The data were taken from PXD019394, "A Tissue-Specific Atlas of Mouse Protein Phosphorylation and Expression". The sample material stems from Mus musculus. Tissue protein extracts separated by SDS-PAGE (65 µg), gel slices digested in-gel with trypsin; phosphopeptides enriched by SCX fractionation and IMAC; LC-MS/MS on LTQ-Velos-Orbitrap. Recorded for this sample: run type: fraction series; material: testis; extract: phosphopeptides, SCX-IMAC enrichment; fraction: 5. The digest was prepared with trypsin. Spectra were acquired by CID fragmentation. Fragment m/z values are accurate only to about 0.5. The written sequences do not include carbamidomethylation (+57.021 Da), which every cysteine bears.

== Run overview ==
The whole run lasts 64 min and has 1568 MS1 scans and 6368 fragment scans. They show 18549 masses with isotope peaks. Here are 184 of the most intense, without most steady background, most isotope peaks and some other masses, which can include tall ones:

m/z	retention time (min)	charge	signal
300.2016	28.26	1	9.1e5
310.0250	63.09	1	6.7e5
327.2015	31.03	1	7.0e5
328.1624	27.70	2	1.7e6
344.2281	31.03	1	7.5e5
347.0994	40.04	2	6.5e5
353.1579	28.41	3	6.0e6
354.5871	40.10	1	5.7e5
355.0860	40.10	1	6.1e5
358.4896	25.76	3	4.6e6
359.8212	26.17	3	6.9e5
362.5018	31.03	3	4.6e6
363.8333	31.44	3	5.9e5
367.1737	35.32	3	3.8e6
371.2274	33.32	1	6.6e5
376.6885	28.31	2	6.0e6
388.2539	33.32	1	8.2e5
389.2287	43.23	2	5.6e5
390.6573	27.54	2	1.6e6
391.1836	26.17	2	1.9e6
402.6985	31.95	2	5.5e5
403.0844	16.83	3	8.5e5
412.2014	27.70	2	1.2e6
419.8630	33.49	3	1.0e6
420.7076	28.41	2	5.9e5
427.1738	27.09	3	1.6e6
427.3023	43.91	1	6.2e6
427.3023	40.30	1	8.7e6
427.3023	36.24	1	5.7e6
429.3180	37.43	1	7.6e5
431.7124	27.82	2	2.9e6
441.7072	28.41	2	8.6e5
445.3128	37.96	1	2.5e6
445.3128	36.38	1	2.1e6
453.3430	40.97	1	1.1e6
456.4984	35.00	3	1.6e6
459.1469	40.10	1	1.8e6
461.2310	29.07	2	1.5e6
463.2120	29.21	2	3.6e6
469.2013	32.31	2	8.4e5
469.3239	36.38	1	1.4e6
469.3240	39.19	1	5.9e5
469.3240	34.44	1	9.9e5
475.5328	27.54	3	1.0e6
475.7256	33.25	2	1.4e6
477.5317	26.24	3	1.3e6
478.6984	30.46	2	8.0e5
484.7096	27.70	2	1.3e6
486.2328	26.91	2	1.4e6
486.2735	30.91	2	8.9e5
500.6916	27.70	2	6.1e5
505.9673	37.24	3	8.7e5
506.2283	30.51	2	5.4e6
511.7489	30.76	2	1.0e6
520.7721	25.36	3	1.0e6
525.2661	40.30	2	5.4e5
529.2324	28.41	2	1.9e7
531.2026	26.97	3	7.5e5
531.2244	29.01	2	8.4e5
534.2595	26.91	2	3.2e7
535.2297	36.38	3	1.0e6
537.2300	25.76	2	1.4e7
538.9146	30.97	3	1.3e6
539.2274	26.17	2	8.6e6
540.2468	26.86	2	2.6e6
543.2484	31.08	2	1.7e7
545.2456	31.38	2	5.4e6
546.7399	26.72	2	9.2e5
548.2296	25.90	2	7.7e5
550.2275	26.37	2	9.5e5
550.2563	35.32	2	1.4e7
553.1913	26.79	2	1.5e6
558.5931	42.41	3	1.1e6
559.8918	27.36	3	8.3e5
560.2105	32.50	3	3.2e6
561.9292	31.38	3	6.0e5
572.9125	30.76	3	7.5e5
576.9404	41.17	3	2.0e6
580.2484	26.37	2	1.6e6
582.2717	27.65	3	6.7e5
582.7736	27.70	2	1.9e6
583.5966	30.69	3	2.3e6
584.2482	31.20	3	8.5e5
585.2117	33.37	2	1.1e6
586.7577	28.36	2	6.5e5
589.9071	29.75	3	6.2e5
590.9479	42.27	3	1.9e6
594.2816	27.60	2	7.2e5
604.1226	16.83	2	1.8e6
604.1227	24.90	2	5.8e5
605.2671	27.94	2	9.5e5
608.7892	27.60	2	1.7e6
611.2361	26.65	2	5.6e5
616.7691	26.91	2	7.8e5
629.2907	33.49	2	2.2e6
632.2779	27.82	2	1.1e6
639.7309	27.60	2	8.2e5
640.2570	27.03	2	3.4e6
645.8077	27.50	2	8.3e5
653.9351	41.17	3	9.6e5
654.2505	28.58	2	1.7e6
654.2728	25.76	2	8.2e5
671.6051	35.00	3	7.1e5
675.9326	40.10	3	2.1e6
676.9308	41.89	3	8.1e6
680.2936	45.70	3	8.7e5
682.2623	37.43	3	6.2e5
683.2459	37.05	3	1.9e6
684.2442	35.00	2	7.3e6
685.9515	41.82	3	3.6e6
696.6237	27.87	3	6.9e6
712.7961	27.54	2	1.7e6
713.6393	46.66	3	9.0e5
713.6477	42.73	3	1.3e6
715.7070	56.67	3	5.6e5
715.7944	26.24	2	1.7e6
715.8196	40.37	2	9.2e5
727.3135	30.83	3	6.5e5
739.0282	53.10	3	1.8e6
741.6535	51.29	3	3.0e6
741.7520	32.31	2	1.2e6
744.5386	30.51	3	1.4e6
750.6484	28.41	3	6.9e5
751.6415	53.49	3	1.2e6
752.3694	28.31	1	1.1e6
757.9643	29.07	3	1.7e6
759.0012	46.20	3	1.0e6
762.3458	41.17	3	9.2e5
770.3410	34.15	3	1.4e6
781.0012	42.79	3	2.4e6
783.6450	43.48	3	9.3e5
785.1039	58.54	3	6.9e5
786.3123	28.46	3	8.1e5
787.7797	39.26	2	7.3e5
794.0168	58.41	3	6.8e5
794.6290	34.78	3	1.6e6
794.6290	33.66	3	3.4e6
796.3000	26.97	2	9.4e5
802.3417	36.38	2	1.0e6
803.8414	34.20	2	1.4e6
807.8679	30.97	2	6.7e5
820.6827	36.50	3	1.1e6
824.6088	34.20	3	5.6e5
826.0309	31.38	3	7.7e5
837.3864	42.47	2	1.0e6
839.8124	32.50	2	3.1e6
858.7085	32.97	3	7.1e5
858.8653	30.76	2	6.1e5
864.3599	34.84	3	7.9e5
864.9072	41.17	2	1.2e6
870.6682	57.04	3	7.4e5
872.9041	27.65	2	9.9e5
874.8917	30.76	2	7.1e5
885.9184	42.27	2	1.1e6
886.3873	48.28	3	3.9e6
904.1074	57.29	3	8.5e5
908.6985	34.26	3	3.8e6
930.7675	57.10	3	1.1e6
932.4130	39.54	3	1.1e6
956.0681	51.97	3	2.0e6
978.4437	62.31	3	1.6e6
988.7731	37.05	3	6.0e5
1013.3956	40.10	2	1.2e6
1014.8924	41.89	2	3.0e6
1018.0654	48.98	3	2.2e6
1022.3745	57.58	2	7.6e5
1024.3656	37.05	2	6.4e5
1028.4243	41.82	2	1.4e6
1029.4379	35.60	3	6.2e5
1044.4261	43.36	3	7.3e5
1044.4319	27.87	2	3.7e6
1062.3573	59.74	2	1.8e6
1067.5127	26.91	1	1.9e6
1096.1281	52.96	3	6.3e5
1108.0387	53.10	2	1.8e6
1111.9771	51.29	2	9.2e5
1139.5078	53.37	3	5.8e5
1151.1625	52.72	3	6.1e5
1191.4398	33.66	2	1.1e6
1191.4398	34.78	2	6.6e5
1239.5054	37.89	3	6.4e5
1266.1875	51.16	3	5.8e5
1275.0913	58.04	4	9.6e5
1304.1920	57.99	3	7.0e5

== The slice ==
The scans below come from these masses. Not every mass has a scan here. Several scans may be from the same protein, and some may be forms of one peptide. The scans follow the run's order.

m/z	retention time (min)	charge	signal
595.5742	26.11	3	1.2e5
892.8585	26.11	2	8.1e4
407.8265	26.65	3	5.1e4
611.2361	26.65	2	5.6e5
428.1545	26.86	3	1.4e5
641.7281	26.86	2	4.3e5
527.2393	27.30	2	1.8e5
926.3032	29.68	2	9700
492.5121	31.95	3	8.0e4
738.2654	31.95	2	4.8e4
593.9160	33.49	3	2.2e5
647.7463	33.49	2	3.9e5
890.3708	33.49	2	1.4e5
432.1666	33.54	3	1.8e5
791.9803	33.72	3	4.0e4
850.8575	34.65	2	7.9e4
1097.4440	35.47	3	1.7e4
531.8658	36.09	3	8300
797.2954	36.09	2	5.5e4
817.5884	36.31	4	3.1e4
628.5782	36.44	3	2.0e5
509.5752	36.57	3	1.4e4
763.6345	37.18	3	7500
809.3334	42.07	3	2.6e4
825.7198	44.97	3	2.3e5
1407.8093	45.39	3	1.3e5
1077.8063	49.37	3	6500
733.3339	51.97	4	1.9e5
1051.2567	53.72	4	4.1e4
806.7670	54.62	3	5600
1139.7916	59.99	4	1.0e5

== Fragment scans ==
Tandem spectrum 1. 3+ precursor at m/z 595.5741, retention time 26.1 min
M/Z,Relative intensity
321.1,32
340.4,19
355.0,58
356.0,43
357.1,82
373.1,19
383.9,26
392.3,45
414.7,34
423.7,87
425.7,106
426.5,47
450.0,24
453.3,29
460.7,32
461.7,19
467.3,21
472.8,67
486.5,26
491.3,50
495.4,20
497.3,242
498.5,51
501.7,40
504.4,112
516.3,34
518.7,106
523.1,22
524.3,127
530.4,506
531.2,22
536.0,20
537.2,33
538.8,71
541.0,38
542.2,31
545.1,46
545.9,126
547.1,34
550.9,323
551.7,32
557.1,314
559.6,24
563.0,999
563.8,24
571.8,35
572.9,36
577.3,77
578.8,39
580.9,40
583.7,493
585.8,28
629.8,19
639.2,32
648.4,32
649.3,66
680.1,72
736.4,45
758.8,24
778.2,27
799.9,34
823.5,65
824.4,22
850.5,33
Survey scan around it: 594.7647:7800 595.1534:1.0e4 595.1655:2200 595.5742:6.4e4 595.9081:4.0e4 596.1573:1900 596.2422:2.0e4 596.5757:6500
Annotated peaks: y(4) = 392.3, y(5) +V = 491.3, y(7) +SA = 649.3, y(8) +S = 736.4, y(9) +S = 823.5, y(11)++ +PS = 504.4, b(6) = 778.2, parent-H3PO4+++ = 563.0, y(9) iso1 = 824.4
Plausible peptides:
- TS(+79.97)RDAS(+79.97)PSSSSAVASSK [toss-up]
- T(+79.97)SRDAS(+79.97)PSSSSAVASSK [long shot]
- TSRDAS(+79.97)PS(+79.97)SSSAVASSK [long shot]
Too few site-determining ions to place the modification firmly.
Protein: Periphilin-1 (Pphln1, Q8K2H1)

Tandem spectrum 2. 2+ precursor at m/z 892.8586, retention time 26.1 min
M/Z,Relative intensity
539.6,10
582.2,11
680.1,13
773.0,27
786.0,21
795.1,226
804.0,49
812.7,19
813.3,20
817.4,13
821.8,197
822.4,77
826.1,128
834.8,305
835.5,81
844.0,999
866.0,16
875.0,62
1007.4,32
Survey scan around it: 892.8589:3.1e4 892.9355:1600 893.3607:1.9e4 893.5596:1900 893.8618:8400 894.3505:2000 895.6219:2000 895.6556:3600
Annotated peaks: y(11) = 1007.4, b(7) = 875.0, b(6)-H3PO4 = 680.1, parent-H3PO4++ = 844.0
Plausible peptides:
- TS(+79.97)RDAS(+79.97)PSSSSAVASSK [long shot]
- T(+79.97)SRDAS(+79.97)PSSSSAVASSK [long shot]
Too few site-determining ions to place the modification firmly.
Protein: Periphilin-1 (Pphln1, Q8K2H1), if the peptide is right

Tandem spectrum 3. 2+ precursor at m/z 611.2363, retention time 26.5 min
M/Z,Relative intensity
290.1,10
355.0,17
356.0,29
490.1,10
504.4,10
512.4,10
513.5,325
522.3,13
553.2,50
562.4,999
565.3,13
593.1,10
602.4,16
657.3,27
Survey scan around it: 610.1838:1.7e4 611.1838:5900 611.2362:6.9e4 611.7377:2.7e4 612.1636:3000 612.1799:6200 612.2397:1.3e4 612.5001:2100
Annotated peaks: y(5) = 657.3, parent-H3PO4++ = 562.4
Plausible peptides:
- AGS(+79.97)RLS(+79.97)AEDR [very likely]
Protein: Syntaxin-12 (Stx12, Q9ER00)

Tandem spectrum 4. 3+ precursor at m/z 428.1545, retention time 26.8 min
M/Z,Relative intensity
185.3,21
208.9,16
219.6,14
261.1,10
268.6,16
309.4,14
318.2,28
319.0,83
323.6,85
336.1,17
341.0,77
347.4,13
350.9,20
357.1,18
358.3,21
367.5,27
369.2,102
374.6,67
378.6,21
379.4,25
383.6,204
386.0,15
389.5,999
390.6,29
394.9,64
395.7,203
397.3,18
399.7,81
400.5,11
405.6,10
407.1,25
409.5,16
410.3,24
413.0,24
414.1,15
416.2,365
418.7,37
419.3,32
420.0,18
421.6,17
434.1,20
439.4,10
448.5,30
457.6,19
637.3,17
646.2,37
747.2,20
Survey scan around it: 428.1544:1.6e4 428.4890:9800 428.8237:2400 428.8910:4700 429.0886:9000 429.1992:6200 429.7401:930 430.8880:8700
Annotated peaks: y(3) +PPR = 369.2, y(3)++ = 185.3, y(5)++ +TS(+79.97) = 319.0, b(3) +HDT(+79.97) = 434.1, b(5) +PD = 646.2, b(5)++ = 323.6, b(6) +T = 747.2, b(3)-H2O or y(7)-H2O++ = 416.2, parent-H3PO4+++ = 395.7
Plausible peptides:
- HDT(+79.97)PDTS(+79.97)PPR [very likely]
Protein: BUD13 homolog (Bud13, Q8R149)

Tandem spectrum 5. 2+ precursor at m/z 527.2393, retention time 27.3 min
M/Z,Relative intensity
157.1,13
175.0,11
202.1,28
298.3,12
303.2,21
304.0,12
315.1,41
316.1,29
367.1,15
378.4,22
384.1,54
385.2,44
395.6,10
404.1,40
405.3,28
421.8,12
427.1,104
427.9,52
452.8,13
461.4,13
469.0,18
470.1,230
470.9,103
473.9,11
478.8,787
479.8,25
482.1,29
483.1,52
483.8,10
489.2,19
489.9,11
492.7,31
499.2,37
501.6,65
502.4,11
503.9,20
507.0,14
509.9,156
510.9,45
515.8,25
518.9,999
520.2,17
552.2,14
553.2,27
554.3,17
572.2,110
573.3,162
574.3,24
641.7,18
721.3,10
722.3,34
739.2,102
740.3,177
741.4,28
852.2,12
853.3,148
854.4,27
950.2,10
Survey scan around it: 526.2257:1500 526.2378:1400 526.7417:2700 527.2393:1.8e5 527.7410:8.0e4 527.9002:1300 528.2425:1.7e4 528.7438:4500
Annotated peaks: y(1) +R = 175.0, y(2) +Q = 303.2, y(3) +T = 404.1, y(5) +PA = 572.2, y(6) +S(+79.97) = 739.2, y(7)++ +L = 427.1, y(8)++ +S = 470.1, b(2) +NS = 202.1, b(3) +L = 315.1, b(4) +S(+79.97) = 482.1, y(6)-NH3 = 722.3, b(4)-H3PO4 = 384.1, b(6)-H3PO4 = 552.2
Plausible peptides:
- NSLS(+79.97)PATQR [near certain]
Protein: Leiomodin-1 (Lmod1, Q8BVA4)

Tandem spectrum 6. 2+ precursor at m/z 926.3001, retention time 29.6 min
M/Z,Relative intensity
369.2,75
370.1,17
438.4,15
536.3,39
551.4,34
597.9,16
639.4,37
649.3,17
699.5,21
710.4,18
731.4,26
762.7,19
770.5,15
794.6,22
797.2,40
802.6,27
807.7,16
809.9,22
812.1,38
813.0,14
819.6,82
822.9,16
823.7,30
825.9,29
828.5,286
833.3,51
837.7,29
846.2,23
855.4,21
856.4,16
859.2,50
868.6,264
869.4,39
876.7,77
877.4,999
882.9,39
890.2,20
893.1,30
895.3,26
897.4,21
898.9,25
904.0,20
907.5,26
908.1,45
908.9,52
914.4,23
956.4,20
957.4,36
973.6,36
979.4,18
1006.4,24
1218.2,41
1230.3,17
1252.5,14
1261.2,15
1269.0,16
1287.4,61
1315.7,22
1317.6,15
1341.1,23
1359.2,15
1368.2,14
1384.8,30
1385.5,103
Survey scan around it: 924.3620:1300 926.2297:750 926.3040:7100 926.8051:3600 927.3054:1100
Annotated peaks: no ion series assigned
Plausible peptides: no confident match

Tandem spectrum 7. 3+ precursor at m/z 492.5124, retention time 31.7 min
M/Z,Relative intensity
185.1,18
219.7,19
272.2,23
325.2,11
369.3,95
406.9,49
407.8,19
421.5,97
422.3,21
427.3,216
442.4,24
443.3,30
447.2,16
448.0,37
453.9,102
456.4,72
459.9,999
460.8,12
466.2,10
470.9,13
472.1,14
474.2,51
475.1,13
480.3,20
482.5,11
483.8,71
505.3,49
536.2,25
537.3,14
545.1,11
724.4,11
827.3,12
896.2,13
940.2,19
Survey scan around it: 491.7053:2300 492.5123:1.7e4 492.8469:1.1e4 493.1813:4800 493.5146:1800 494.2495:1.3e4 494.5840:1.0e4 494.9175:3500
Annotated peaks: y(2) +PR = 272.2, y(3) +P = 369.3, y(4) +S(+79.97) = 536.2, b(7)-H3PO4++ = 421.5, b(8)-H3PO4++ = 505.3, parent-H3PO4+++ = 459.9
Plausible peptides:
- YEHDS(+79.97)DLS(+79.97)PPR [very likely]
Protein: BUD13 homolog (Bud13, Q8R149)

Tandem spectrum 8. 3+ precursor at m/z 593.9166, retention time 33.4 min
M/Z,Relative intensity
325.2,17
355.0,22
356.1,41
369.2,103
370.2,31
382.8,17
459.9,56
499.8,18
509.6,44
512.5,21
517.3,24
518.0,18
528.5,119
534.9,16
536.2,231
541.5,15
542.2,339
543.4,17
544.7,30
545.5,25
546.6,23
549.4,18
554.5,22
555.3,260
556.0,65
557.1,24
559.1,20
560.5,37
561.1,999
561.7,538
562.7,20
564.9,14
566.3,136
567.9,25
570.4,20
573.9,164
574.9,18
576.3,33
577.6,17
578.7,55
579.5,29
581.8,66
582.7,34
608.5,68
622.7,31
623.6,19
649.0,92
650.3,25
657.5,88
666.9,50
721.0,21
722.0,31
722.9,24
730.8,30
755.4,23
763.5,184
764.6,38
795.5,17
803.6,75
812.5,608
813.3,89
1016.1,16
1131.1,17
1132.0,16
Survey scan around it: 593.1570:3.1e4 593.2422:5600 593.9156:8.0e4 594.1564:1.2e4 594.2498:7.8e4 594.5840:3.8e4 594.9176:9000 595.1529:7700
Annotated peaks: y(3) +PPR = 369.2, y(4) +S(+79.97) = 536.2, y(5) +L = 649.0, y(11)++ = 666.9, y(12)++ +Q = 730.8, y(13)++ +Y = 812.5, y(13)+++ = 542.2, b(5) = 576.3, b(10)++ = 566.3, b(11)++ +L = 622.7, y(13)-H3PO4++ = 763.5, y(14)-H3PO4++ = 813.3, b(9)-H3PO4++ = 459.9, b(10)-H3PO4++ = 517.3, b(11)-H3PO4++ = 573.9, b(12)-H3PO4++ = 657.5, parent-H3PO4+++ = 561.1, y(3) iso1 = 370.2
Plausible peptides:
- GVYQKAS(+79.97)DSDLS(+79.97)PPR [very likely]
- GVYQKASDS(+79.97)DLS(+79.97)PPR [long shot]
Too few site-determining ions to place the modification firmly.
Protein: BUD13 homolog (Bud13, Q8R149)

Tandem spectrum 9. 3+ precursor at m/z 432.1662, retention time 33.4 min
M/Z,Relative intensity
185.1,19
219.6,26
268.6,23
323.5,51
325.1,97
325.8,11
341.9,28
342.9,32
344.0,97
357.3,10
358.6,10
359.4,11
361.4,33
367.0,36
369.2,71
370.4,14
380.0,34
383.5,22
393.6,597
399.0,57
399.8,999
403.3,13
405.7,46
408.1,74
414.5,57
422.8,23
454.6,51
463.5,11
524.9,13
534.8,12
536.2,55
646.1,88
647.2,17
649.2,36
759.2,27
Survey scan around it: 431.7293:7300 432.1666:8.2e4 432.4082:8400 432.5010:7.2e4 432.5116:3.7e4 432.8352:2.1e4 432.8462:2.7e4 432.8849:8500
Annotated peaks: y(3) +PPR = 369.2, y(4) +S(+79.97) = 536.2, y(4)++ = 268.6, y(5) +L = 649.2, y(5)++ = 325.1, b(5) = 646.1, b(5)++ = 323.5, b(6) +L = 759.2, b(6)++ = 380.0, y(4)-H3PO4++ = 219.6, b(7)-H3PO4++ = 414.5, b(7)-H2O++ = 454.6, parent-H3PO4+++ = 399.8, y(3) iso1 = 370.4, b(5) iso1 = 647.2
Plausible peptides:
- HDT(+79.97)PDLS(+79.97)PPR [very likely]
Protein: BUD13 homolog (Bud13, Q8R149)

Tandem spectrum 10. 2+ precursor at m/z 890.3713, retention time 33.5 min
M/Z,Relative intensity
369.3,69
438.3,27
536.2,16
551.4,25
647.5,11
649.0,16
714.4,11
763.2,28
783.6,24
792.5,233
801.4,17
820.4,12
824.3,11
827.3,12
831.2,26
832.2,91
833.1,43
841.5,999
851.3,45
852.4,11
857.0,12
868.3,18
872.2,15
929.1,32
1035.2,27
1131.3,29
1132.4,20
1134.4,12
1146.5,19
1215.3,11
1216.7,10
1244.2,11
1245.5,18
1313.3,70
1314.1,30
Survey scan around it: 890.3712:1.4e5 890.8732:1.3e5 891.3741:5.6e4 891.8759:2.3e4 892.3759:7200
Annotated peaks: y(3) +PPR = 369.3, y(4) +S(+79.97) = 536.2, y(7) +SDL = 851.3, b(8) = 929.1, b(10) +SD = 1131.3, y(4)-H3PO4 = 438.3, y(5)-H3PO4 = 551.4, y(8)-H3PO4 = 868.3, y(9)-H3PO4 = 1035.2, y(13)-H3PO4++ = 763.2, b(8)-H3PO4 = 831.2, b(11)-H3PO4 = 1146.5, b(12)-H3PO4 = 1313.3, parent-H3PO4++ = 841.5, y(7) iso1 = 852.4, b(10) iso1 = 1132.4
Plausible peptides:
- GVYQKAS(+79.97)DSDLS(+79.97)PPR [very likely]
Protein: BUD13 homolog (Bud13, Q8R149)

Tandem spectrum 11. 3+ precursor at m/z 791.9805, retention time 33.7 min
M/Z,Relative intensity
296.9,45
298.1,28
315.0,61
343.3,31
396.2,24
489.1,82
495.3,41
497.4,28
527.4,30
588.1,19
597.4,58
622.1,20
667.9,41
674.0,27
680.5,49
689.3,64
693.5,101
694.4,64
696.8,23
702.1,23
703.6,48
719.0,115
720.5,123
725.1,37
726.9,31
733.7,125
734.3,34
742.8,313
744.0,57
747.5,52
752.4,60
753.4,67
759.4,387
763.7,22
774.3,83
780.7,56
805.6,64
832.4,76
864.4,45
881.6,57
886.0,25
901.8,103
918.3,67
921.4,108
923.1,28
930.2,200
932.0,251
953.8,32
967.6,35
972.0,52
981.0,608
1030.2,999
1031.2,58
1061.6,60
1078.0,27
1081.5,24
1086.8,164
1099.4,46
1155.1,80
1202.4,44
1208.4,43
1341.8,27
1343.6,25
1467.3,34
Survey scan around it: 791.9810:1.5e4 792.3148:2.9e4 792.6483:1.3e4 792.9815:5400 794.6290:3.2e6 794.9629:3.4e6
Annotated peaks: y(10) = 1099.4, y(12)++ +RM = 693.5, y(16)++ = 901.8, y(17)++ +G = 930.2, y(18)++ +T = 981.0, y(19)++ +V = 1030.2, y(20)++ +L = 1086.8, y(17)-H3PO4++ = 881.6, y(17)-H2O++ = 921.4, y(18)-H3PO4++ = 932.0, b(4)-H2O = 396.2, parent-H3PO4+++ = 759.4
Plausible peptides:
- NSLVTGGEDDRMSVNS(+79.97)GSSSS(+79.97)K [long shot]
- NSLVTGGEDDRMSVNSGS(+79.97)SSS(+79.97)K [long shot]
- NSLVTGGEDDRMSVNS(+79.97)GSSS(+79.97)SK [long shot]
- NSLVTGGEDDRMSVNS(+79.97)GSS(+79.97)SSK [long shot]
Too few site-determining ions to place the modification firmly.
Protein: Cohesin subunit SA-1 (Stag1, Q9D3E6), if the peptide is right

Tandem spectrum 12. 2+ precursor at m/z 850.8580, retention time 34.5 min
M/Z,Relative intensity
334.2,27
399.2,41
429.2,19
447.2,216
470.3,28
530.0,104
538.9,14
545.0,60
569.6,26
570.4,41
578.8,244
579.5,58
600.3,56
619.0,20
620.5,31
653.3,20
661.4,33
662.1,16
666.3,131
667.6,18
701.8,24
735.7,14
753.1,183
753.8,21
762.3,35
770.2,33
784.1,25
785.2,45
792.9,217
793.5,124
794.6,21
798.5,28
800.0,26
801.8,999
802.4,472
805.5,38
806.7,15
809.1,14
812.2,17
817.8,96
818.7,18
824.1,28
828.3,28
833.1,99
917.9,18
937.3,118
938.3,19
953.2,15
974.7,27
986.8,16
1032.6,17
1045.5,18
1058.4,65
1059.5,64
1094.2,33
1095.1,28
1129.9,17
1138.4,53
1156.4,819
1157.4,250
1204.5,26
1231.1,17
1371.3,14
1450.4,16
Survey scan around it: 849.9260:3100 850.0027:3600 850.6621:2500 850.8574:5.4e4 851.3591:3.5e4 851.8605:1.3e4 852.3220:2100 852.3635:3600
Annotated peaks: y(3) +SHR = 399.2, y(4) +A = 470.3, y(6) +PV = 666.3, y(7) +S(+79.97) = 833.1, y(10) +PPE = 1156.4, y(10)++ = 578.8, b(4) = 545.0, y(10)-H3PO4 = 1058.4, y(10)-H2O = 1138.4, y(11)-H3PO4++ = 620.5, y(12)-H3PO4++ = 701.8, b(4)-H3PO4 = 447.2, b(7)-H3PO4 = 770.2, b(8)-H3PO4 = 937.3, b(11)-H3PO4 = 1204.5, y(10)-H3PO4++ or y(9)++ = 530.0, parent-H3PO4++ = 801.8, b(8)-H3PO4 iso1 = 938.3, y(10) iso1 = 1157.4
Plausible peptides:
- ISYT(+79.97)PPES(+79.97)PVASHR [likely]
- IS(+79.97)YTPPES(+79.97)PVASHR [long shot]
Too few site-determining ions to place the modification firmly.
Protein: Transcription factor ETV6 (Etv6, P97360)

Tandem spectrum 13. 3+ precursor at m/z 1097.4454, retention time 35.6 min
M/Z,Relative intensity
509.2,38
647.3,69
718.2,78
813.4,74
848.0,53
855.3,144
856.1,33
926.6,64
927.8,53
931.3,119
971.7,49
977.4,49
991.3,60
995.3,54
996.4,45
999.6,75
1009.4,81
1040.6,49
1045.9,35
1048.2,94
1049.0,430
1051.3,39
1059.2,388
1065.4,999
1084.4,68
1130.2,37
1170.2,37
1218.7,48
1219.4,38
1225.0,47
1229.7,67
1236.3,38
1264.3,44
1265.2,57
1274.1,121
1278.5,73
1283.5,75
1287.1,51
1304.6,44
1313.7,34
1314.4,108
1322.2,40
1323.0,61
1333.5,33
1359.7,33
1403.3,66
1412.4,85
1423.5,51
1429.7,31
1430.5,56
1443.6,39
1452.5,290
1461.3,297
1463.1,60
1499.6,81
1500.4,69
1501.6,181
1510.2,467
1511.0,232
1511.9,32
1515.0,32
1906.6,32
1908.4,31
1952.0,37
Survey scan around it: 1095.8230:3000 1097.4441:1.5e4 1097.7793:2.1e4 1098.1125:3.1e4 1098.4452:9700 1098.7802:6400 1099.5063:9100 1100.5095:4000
Annotated peaks: y(5) = 647.3, y(6) +A = 718.2, y(10) = 1084.4, y(17)++ = 931.3, y(23)++ = 1218.7, b(8) = 855.3, b(14) = 1429.7, b(24)++ = 1236.3, b(25)++ +T = 1287.1, b(28)++ +APY = 1452.5, b(29)++ +D = 1510.2, y(15)-H3PO4 = 1499.6, b(10)-H3PO4 = 995.3, b(20)-H3PO4++ = 971.7, b(26)-NH3++ = 1314.4, b(27)-H3PO4++ = 1322.2, b(28)-H2O++ = 1443.6, b(14)-NH3 or y(14)-H3PO4 = 1412.4, b(29)-H3PO4++ or y(28)-H3PO4++ = 1461.3
Plausible peptides:
- AAKPCPTEAS(+79.97)PPAAS(+79.97)PSGDSS(+79.97)PPATAPYDPR [likely]
- AAKPCPTEAS(+79.97)PPAAS(+79.97)PSGDS(+79.97)SPPATAPYDPR [long shot]
Too few site-determining ions to place the modification firmly.
Protein: Zinc finger CCCH domain-containing protein 4 (Zc3h4, Q6ZPZ3), if the peptide is right

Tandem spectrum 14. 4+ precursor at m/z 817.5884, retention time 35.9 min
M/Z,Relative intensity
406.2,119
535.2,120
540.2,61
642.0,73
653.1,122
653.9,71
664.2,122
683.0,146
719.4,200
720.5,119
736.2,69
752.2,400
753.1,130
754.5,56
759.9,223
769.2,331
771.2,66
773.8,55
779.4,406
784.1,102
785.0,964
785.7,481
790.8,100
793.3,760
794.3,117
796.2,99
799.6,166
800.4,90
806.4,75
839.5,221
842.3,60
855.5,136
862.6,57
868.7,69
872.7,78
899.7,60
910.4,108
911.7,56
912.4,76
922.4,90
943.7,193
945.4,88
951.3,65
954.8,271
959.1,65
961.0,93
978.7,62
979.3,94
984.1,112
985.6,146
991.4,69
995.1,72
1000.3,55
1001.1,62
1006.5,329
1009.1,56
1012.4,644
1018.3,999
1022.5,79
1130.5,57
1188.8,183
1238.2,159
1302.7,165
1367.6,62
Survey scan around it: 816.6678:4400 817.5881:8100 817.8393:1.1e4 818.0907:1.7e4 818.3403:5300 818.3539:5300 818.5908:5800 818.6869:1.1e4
Annotated peaks: y(4) = 406.2, y(5) +E = 535.2, y(6) +E = 664.2, y(17)++ = 979.3, y(17)+++ = 653.1, y(18)++ +S = 1022.5, y(21)+++ +QSQ = 796.2, y(22)+++ +E = 839.5, y(27)+++ = 1018.3, b(5) = 540.2, b(7) +LV = 752.2, b(22)++ = 1238.2, b(23)++ +E = 1302.7, b(9)-H2O = 991.4, b(21)++ or b(22)-H3PO4++ = 1188.8, b(7) iso1 = 753.1
Plausible peptides:
- SQPQVLVEQSQSAS(+79.97)GRDS(+79.97)DTDVEEESSGR [long shot]
- SQPQVLVEQSQSASGRDS(+79.97)DT(+79.97)DVEEESSGR [long shot]
- SQPQVLVEQSQS(+79.97)AS(+79.97)GRDSDTDVEEESSGR [long shot]
- SQPQVLVEQSQS(+79.97)ASGRDS(+79.97)DTDVEEESSGR [long shot]
Too few site-determining ions to place the modification firmly.
Protein: Mediator of DNA damage checkpoint protein 1 (Mdc1, Q5PSV9), if the peptide is right

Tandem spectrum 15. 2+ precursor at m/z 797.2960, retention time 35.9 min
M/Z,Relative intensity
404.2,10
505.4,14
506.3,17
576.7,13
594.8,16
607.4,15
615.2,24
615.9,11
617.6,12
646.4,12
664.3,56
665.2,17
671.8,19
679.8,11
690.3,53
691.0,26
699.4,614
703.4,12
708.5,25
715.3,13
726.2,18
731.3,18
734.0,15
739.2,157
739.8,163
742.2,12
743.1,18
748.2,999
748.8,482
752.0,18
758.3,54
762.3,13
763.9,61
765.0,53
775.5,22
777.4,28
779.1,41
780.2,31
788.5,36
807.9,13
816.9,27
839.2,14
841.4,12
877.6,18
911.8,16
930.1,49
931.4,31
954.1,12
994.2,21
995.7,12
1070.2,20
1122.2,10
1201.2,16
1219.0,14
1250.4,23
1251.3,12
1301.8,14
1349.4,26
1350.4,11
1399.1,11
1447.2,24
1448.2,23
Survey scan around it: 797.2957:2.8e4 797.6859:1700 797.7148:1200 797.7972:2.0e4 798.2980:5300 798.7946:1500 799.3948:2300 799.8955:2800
Annotated peaks: y(6) = 664.3, y(7) +L = 777.4, y(9) +GC = 994.2, b(7) = 816.9, b(8) +L = 930.1, b(13) = 1447.2, b(12)-H3PO4 = 1250.4, b(13)-H3PO4 = 1349.4, parent-H3PO4++ = 748.2, y(6) iso1 = 665.2, b(12)-H3PO4 iso1 = 1251.3, b(13)-H3PO4 iso1 = 1350.4, b(13) iso1 = 1448.2
Plausible peptides:
- HGAS(+79.97)S(+79.97)GCLGTMEVK [near certain]
Protein: Partitioning defective 6 homolog beta (Pard6b, Q9JK83)

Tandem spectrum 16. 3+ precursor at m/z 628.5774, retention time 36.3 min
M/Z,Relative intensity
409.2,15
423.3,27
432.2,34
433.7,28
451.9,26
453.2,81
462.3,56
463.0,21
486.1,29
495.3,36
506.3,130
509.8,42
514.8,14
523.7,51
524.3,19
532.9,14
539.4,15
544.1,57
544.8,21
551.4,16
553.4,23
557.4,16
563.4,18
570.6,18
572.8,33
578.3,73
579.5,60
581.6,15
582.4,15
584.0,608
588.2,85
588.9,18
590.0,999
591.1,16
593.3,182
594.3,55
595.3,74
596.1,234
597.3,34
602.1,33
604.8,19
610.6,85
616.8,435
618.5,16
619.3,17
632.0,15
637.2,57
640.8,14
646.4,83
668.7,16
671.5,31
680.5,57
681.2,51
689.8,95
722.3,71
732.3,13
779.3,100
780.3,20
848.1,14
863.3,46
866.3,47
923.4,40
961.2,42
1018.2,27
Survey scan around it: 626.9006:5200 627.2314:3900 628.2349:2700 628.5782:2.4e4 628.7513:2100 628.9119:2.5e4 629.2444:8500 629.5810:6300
Annotated peaks: y(4) = 506.3, y(5) +S = 593.3, y(6) +E = 722.3, y(7) +G = 779.3, y(8) +S = 866.3, y(8)++ = 433.7, y(9) +G = 923.4, y(9)++ = 462.3, b(6) = 681.2, b(8) +S(+79.97)I = 961.2, b(12)++ = 646.4, y(9)-H2O++ = 453.2, b(8)-H3PO4 = 863.3, b(8)-H3PO4++ = 432.2, parent-H3PO4+++ = 596.1, y(5) iso1 = 594.3, y(7) iso1 = 780.3
Plausible peptides:
- THSTSS(+79.97)S(+79.97)IGSGESPFSR [long shot]
- T(+79.97)HS(+79.97)TSSSIGSGESPFSR [long shot]
- THSTS(+79.97)SS(+79.97)IGSGESPFSR [long shot]
- THSTS(+79.97)S(+79.97)SIGSGESPFSR [long shot]
Too few site-determining ions to place the modification firmly.
Protein: Protein NDRG3 (Ndrg3, Q9QYF9), if the peptide is right

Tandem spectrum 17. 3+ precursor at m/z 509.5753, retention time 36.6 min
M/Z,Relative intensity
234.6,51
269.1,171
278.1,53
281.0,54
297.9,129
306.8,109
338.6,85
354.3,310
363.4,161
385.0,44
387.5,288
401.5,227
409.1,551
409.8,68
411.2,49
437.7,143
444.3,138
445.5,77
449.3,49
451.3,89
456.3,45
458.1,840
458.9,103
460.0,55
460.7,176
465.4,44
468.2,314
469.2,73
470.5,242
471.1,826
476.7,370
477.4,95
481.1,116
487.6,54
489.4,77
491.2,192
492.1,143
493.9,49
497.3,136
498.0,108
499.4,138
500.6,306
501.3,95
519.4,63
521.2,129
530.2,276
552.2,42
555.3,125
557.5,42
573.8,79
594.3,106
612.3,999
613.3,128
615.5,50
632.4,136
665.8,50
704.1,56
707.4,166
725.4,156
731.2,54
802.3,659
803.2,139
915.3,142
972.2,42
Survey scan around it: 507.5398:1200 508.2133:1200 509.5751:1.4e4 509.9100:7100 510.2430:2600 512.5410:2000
Annotated peaks: y(4)++ = 234.6, y(5) +S = 555.3, y(6) +G = 612.3, y(6)++ = 306.8, y(7) +I = 725.4, y(7)++ = 363.4, b(6) = 802.3, b(6)++ = 401.5, b(7) +I = 915.3, b(7)++ = 458.1, b(7)-H3PO4++ = 409.1, b(8)-H3PO4++ = 437.7, b(9)-H3PO4++ = 481.1, b(9)-H2O++ = 521.2, y(4) or y(9)++ = 468.2, b(9)++ or b(10)-H3PO4++ = 530.2, parent-H3PO4+++ = 476.7, y(6) iso1 = 613.3, b(6) iso1 = 803.2
Plausible peptides:
- RS(+79.97)TS(+79.97)PIIGSPPVR [toss-up]
- RST(+79.97)S(+79.97)PIIGSPPVR [long shot]
- RS(+79.97)T(+79.97)SPIIGSPPVR [long shot]
Too few site-determining ions to place the modification firmly.
Protein: Protein PAT1 homolog 1 (Patl1, Q3TC46)

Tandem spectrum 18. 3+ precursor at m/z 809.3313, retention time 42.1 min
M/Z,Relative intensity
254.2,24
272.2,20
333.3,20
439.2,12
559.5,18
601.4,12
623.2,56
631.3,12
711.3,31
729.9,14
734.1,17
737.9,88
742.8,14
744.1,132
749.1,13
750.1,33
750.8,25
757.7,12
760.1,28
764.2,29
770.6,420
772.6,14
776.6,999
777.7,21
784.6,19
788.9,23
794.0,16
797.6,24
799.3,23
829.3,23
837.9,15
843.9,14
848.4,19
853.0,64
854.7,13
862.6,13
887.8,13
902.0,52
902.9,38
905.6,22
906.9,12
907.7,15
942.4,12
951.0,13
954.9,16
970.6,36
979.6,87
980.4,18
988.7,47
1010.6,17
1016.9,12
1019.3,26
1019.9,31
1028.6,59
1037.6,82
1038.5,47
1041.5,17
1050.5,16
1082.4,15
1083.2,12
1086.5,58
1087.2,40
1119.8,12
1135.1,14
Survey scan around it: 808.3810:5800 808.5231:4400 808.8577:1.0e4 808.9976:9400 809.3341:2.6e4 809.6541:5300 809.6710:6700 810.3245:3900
Annotated peaks: y(6) = 750.1, y(13)++ = 776.6, b(8) = 711.3, b(11) +YPD = 1086.5, b(16)-H2O++ = 829.3
Plausible peptides:
- GGLVGLVDYPDDDEDDDEDEDK at M+1 [toss-up]
Protein: Serine/threonine-protein phosphatase 4 regulatory subunit 3A (Ppp4r3a, Q6P2K6), if the peptide is right

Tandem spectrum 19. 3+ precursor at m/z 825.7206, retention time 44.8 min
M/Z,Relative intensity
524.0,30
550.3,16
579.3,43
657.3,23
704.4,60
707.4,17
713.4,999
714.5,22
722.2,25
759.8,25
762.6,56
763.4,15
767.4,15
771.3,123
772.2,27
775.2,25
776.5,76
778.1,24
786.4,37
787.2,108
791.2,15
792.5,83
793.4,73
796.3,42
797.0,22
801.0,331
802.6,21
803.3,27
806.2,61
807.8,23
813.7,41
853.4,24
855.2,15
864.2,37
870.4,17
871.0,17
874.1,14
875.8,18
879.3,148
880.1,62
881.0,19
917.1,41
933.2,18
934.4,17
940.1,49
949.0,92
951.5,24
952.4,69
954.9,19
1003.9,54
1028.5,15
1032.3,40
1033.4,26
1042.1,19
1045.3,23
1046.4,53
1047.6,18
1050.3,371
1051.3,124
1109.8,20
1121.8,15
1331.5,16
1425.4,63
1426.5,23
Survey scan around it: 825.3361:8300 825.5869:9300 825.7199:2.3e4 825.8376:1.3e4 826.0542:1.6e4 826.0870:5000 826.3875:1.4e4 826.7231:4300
Annotated peaks: y(5) = 579.3, y(9) = 1046.4, y(12)++ +PTT(+79.97) = 713.4, b(8) = 864.2, b(9) +S = 951.5, b(10) +V = 1050.3, b(17)++ = 949.0, y(7)-NH3 = 803.3, b(7)-H2O = 775.2, b(9)-H3PO4 = 853.4, b(10)-H3PO4 = 952.4, b(10)-H2O = 1032.3, b(13)-H3PO4 = 1331.5, y(9) iso1 = 1047.6, b(10) iso1 = 1051.3
Plausible peptides:
- SAVKT(+79.97)PEASVPTT(+79.97)PELQPFTSK [likely]
- S(+79.97)AVKTPEASVPTT(+79.97)PELQPFTSK [long shot]
- SAVKT(+79.97)PEASVPT(+79.97)TPELQPFTSK [long shot]
Too few site-determining ions to place the modification firmly.
Protein: Mediator of DNA damage checkpoint protein 1 (Mdc1, Q5PSV9)

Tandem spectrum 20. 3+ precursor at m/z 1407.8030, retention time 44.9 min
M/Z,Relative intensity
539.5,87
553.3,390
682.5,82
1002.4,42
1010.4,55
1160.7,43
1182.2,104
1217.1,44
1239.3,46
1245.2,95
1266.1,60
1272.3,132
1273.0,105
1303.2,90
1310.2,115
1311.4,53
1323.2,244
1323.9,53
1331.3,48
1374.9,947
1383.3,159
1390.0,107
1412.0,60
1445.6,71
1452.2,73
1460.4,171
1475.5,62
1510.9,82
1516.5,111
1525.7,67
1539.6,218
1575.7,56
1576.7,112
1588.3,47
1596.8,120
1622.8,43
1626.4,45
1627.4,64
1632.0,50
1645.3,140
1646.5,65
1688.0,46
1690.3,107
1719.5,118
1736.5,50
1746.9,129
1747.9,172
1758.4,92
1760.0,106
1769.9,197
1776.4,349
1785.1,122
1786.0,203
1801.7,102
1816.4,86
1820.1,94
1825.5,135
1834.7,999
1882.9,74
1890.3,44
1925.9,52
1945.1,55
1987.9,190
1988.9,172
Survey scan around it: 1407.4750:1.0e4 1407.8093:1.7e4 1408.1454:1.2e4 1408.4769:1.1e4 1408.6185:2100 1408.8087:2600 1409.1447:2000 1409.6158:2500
Annotated peaks: no ion series assigned
Plausible peptides: unassigned

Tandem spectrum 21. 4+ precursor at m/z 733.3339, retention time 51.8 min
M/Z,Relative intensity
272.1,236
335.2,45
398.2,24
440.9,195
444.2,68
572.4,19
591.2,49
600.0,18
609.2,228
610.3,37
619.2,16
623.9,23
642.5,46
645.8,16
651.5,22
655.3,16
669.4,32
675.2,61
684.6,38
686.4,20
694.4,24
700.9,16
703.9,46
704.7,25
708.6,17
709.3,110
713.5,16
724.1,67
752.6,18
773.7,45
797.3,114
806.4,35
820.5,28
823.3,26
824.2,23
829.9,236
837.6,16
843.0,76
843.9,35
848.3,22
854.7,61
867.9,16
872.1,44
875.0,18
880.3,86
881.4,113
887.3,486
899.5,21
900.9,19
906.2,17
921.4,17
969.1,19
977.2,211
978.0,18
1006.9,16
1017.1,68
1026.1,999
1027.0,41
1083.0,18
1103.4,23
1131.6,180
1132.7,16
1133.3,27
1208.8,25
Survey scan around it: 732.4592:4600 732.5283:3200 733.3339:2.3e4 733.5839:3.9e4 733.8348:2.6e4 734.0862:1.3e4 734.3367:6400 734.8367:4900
Annotated peaks: y(2) +PR = 272.1, y(4) +GD = 444.2, y(7) +PGA = 669.4, y(7)++ = 335.2, y(10) +PGG = 880.3, y(10)++ = 440.9, b(9) = 1133.3, b(10)++ +L = 623.9, b(17)++ = 1026.1, b(20)++ +PGG = 1131.6, b(22)++ +PG = 1208.8, b(23)+++ +A = 829.9, b(25)+++ +GD = 887.3, b(5)-H2O = 609.2, b(15)-H3PO4++ = 872.1, b(17)-H3PO4++ = 977.2, b(23)-H3PO4+++ = 797.3
Plausible peptides:
- SFS(+79.97)PKS(+79.97)PLELGEKLS(+79.97)PLPGGPGAGDPR [likely]
- S(+79.97)FS(+79.97)PKSPLELGEKLS(+79.97)PLPGGPGAGDPR [long shot]
- S(+79.97)FSPKS(+79.97)PLELGEKLS(+79.97)PLPGGPGAGDPR [long shot]
Too few site-determining ions to place the modification firmly.
Protein: NGFI-A-binding protein 2 (Nab2, Q61127)

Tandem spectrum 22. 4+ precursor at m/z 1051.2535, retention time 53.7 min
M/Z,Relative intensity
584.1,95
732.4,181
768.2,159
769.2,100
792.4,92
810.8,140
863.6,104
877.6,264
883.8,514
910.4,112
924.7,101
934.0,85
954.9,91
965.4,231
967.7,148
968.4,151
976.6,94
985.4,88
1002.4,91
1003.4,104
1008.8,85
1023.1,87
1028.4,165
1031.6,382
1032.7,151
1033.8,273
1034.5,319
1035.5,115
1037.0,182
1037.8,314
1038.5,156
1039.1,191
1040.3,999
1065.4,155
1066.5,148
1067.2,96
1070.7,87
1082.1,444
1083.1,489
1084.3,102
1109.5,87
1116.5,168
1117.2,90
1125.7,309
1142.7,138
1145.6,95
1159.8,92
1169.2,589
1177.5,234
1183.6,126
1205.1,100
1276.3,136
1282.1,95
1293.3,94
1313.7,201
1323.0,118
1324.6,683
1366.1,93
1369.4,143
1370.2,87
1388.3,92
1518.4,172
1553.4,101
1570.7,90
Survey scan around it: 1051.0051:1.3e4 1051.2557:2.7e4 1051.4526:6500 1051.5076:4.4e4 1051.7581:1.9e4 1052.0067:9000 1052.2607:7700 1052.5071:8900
Annotated peaks: y(10) = 1109.5, y(14)++ = 732.4, y(19)++ = 1038.5, y(20)++ +S = 1082.1, y(21)++ +S = 1125.7, y(22)++ +S = 1169.2, y(24)++ +TL = 1276.3, y(25)+++ +P = 883.8, y(29)+++ = 1040.3, y(30)+++ +Q = 1083.1, b(28)++ = 1518.4, b(10)-H3PO4 = 985.4, b(10)-H2O = 1065.4, y(25)++ or b(13)-H3PO4 = 1324.6
Plausible peptides:
- SSS(+79.97)PTNSLTQPIEMPTLSSSPTEERPTVGPGQQDNPLLK at M+1 [toss-up]
- SSSPTNS(+79.97)LTQPIEMPTLSSSPTEERPTVGPGQQDNPLLK at M+1 [long shot]
- SS(+79.97)SPTNSLTQPIEMPTLSSSPTEERPTVGPGQQDNPLLK at M+1 [long shot]
- S(+79.97)SSPTNSLTQPIEMPTLSSSPTEERPTVGPGQQDNPLLK at M+1 [long shot]
Too few site-determining ions to place the modification firmly.
Protein: Lysine-specific demethylase 3B (Kdm3b, Q6ZPY7), if the peptide is right

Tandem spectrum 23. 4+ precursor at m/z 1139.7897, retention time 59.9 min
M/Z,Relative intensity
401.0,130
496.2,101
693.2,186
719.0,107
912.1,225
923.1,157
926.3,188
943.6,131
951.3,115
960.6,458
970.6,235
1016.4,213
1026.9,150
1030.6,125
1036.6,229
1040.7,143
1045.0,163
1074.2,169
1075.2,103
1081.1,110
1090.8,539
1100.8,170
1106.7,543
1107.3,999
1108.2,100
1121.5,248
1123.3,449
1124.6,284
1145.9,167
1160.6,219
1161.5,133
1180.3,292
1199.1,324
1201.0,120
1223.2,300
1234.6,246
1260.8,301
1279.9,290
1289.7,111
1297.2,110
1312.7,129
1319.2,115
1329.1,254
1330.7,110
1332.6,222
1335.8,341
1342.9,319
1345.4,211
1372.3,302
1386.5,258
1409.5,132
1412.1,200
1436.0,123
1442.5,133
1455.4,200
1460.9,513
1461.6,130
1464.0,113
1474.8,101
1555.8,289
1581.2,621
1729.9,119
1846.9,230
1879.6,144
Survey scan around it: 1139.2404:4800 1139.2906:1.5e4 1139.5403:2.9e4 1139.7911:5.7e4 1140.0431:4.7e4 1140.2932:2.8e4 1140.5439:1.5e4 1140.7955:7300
Annotated peaks: no ion series assigned
Plausible peptides: none found

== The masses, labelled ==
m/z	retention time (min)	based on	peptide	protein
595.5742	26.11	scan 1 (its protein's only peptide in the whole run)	TS(+79.97)RDAS(+79.97)PSSSSAVASSK (site uncertain)	Pphln1 (rests on one peptide)
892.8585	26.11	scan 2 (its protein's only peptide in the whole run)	TS(+79.97)RDAS(+79.97)PSSSSAVASSK (only a guess)	Pphln1, if the peptide is right (rests on one peptide)
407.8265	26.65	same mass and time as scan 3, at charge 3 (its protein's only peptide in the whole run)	AGS(+79.97)RLS(+79.97)AEDR	Stx12 (rests on one peptide)
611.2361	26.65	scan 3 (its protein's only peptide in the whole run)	AGS(+79.97)RLS(+79.97)AEDR	Stx12 (rests on one peptide)
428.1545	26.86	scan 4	HDT(+79.97)PDTS(+79.97)PPR	Bud13
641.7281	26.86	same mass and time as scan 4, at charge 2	HDT(+79.97)PDTS(+79.97)PPR	Bud13
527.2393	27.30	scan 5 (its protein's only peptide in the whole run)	NSLS(+79.97)PATQR	Lmod1 (rests on one peptide)
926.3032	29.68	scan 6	unknown	-
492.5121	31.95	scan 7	YEHDS(+79.97)DLS(+79.97)PPR	Bud13
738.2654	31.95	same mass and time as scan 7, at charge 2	YEHDS(+79.97)DLS(+79.97)PPR	Bud13
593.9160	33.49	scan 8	GVYQKAS(+79.97)DSDLS(+79.97)PPR (site uncertain)	Bud13
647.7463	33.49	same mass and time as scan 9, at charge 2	HDT(+79.97)PDLS(+79.97)PPR	Bud13
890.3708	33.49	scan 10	GVYQKAS(+79.97)DSDLS(+79.97)PPR	Bud13
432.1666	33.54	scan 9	HDT(+79.97)PDLS(+79.97)PPR	Bud13
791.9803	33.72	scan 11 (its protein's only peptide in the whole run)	NSLVTGGEDDRMSVNS(+79.97)GSSSS(+79.97)K (only a guess)	Stag1, if the peptide is right (rests on one peptide)
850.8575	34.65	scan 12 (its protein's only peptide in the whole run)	ISYT(+79.97)PPES(+79.97)PVASHR (site uncertain)	Etv6 (rests on one peptide)
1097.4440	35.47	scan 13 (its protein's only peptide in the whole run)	AAKPCPTEAS(+79.97)PPAAS(+79.97)PSGDSS(+79.97)PPATAPYDPR (uncertain)	Zc3h4, if the peptide is right (rests on one peptide)
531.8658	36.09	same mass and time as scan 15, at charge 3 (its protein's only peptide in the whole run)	HGAS(+79.97)S(+79.97)GCLGTMEVK	Pard6b (rests on one peptide)
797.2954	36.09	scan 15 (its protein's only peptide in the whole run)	HGAS(+79.97)S(+79.97)GCLGTMEVK	Pard6b (rests on one peptide)
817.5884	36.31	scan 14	SQPQVLVEQSQSAS(+79.97)GRDS(+79.97)DTDVEEESSGR (only a guess)	Mdc1, if the peptide is right
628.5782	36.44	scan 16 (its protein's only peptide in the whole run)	THSTSS(+79.97)S(+79.97)IGSGESPFSR (only a guess)	Ndrg3, if the peptide is right (rests on one peptide)
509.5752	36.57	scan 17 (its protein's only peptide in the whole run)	RS(+79.97)TS(+79.97)PIIGSPPVR (site uncertain)	Patl1 (rests on one peptide)
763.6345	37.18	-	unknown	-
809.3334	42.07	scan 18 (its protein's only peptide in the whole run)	GGLVGLVDYPDDDEDDDEDEDK at M+1 (only a guess)	Ppp4r3a, if the peptide is right (rests on one peptide)
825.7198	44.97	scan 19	SAVKT(+79.97)PEASVPTT(+79.97)PELQPFTSK (site uncertain)	Mdc1
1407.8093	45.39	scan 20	unknown	-
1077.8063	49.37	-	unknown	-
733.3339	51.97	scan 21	SFS(+79.97)PKS(+79.97)PLELGEKLS(+79.97)PLPGGPGAGDPR (site uncertain)	Nab2
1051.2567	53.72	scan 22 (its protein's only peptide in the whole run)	SSS(+79.97)PTNSLTQPIEMPTLSSSPTEERPTVGPGQQDNPLLK at M+1 (only a guess)	Kdm3b, if the peptide is right (rests on one peptide)
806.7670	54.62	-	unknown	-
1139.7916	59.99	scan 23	unknown	-

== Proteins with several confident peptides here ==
- Scans 4, 7, 8, 9 and 10: 4 peptides of BUD13 homolog (Bud13, Q8R149). These scans cover residues 129-138, 194-203, 337-347 and 365-379 of its 637 residues.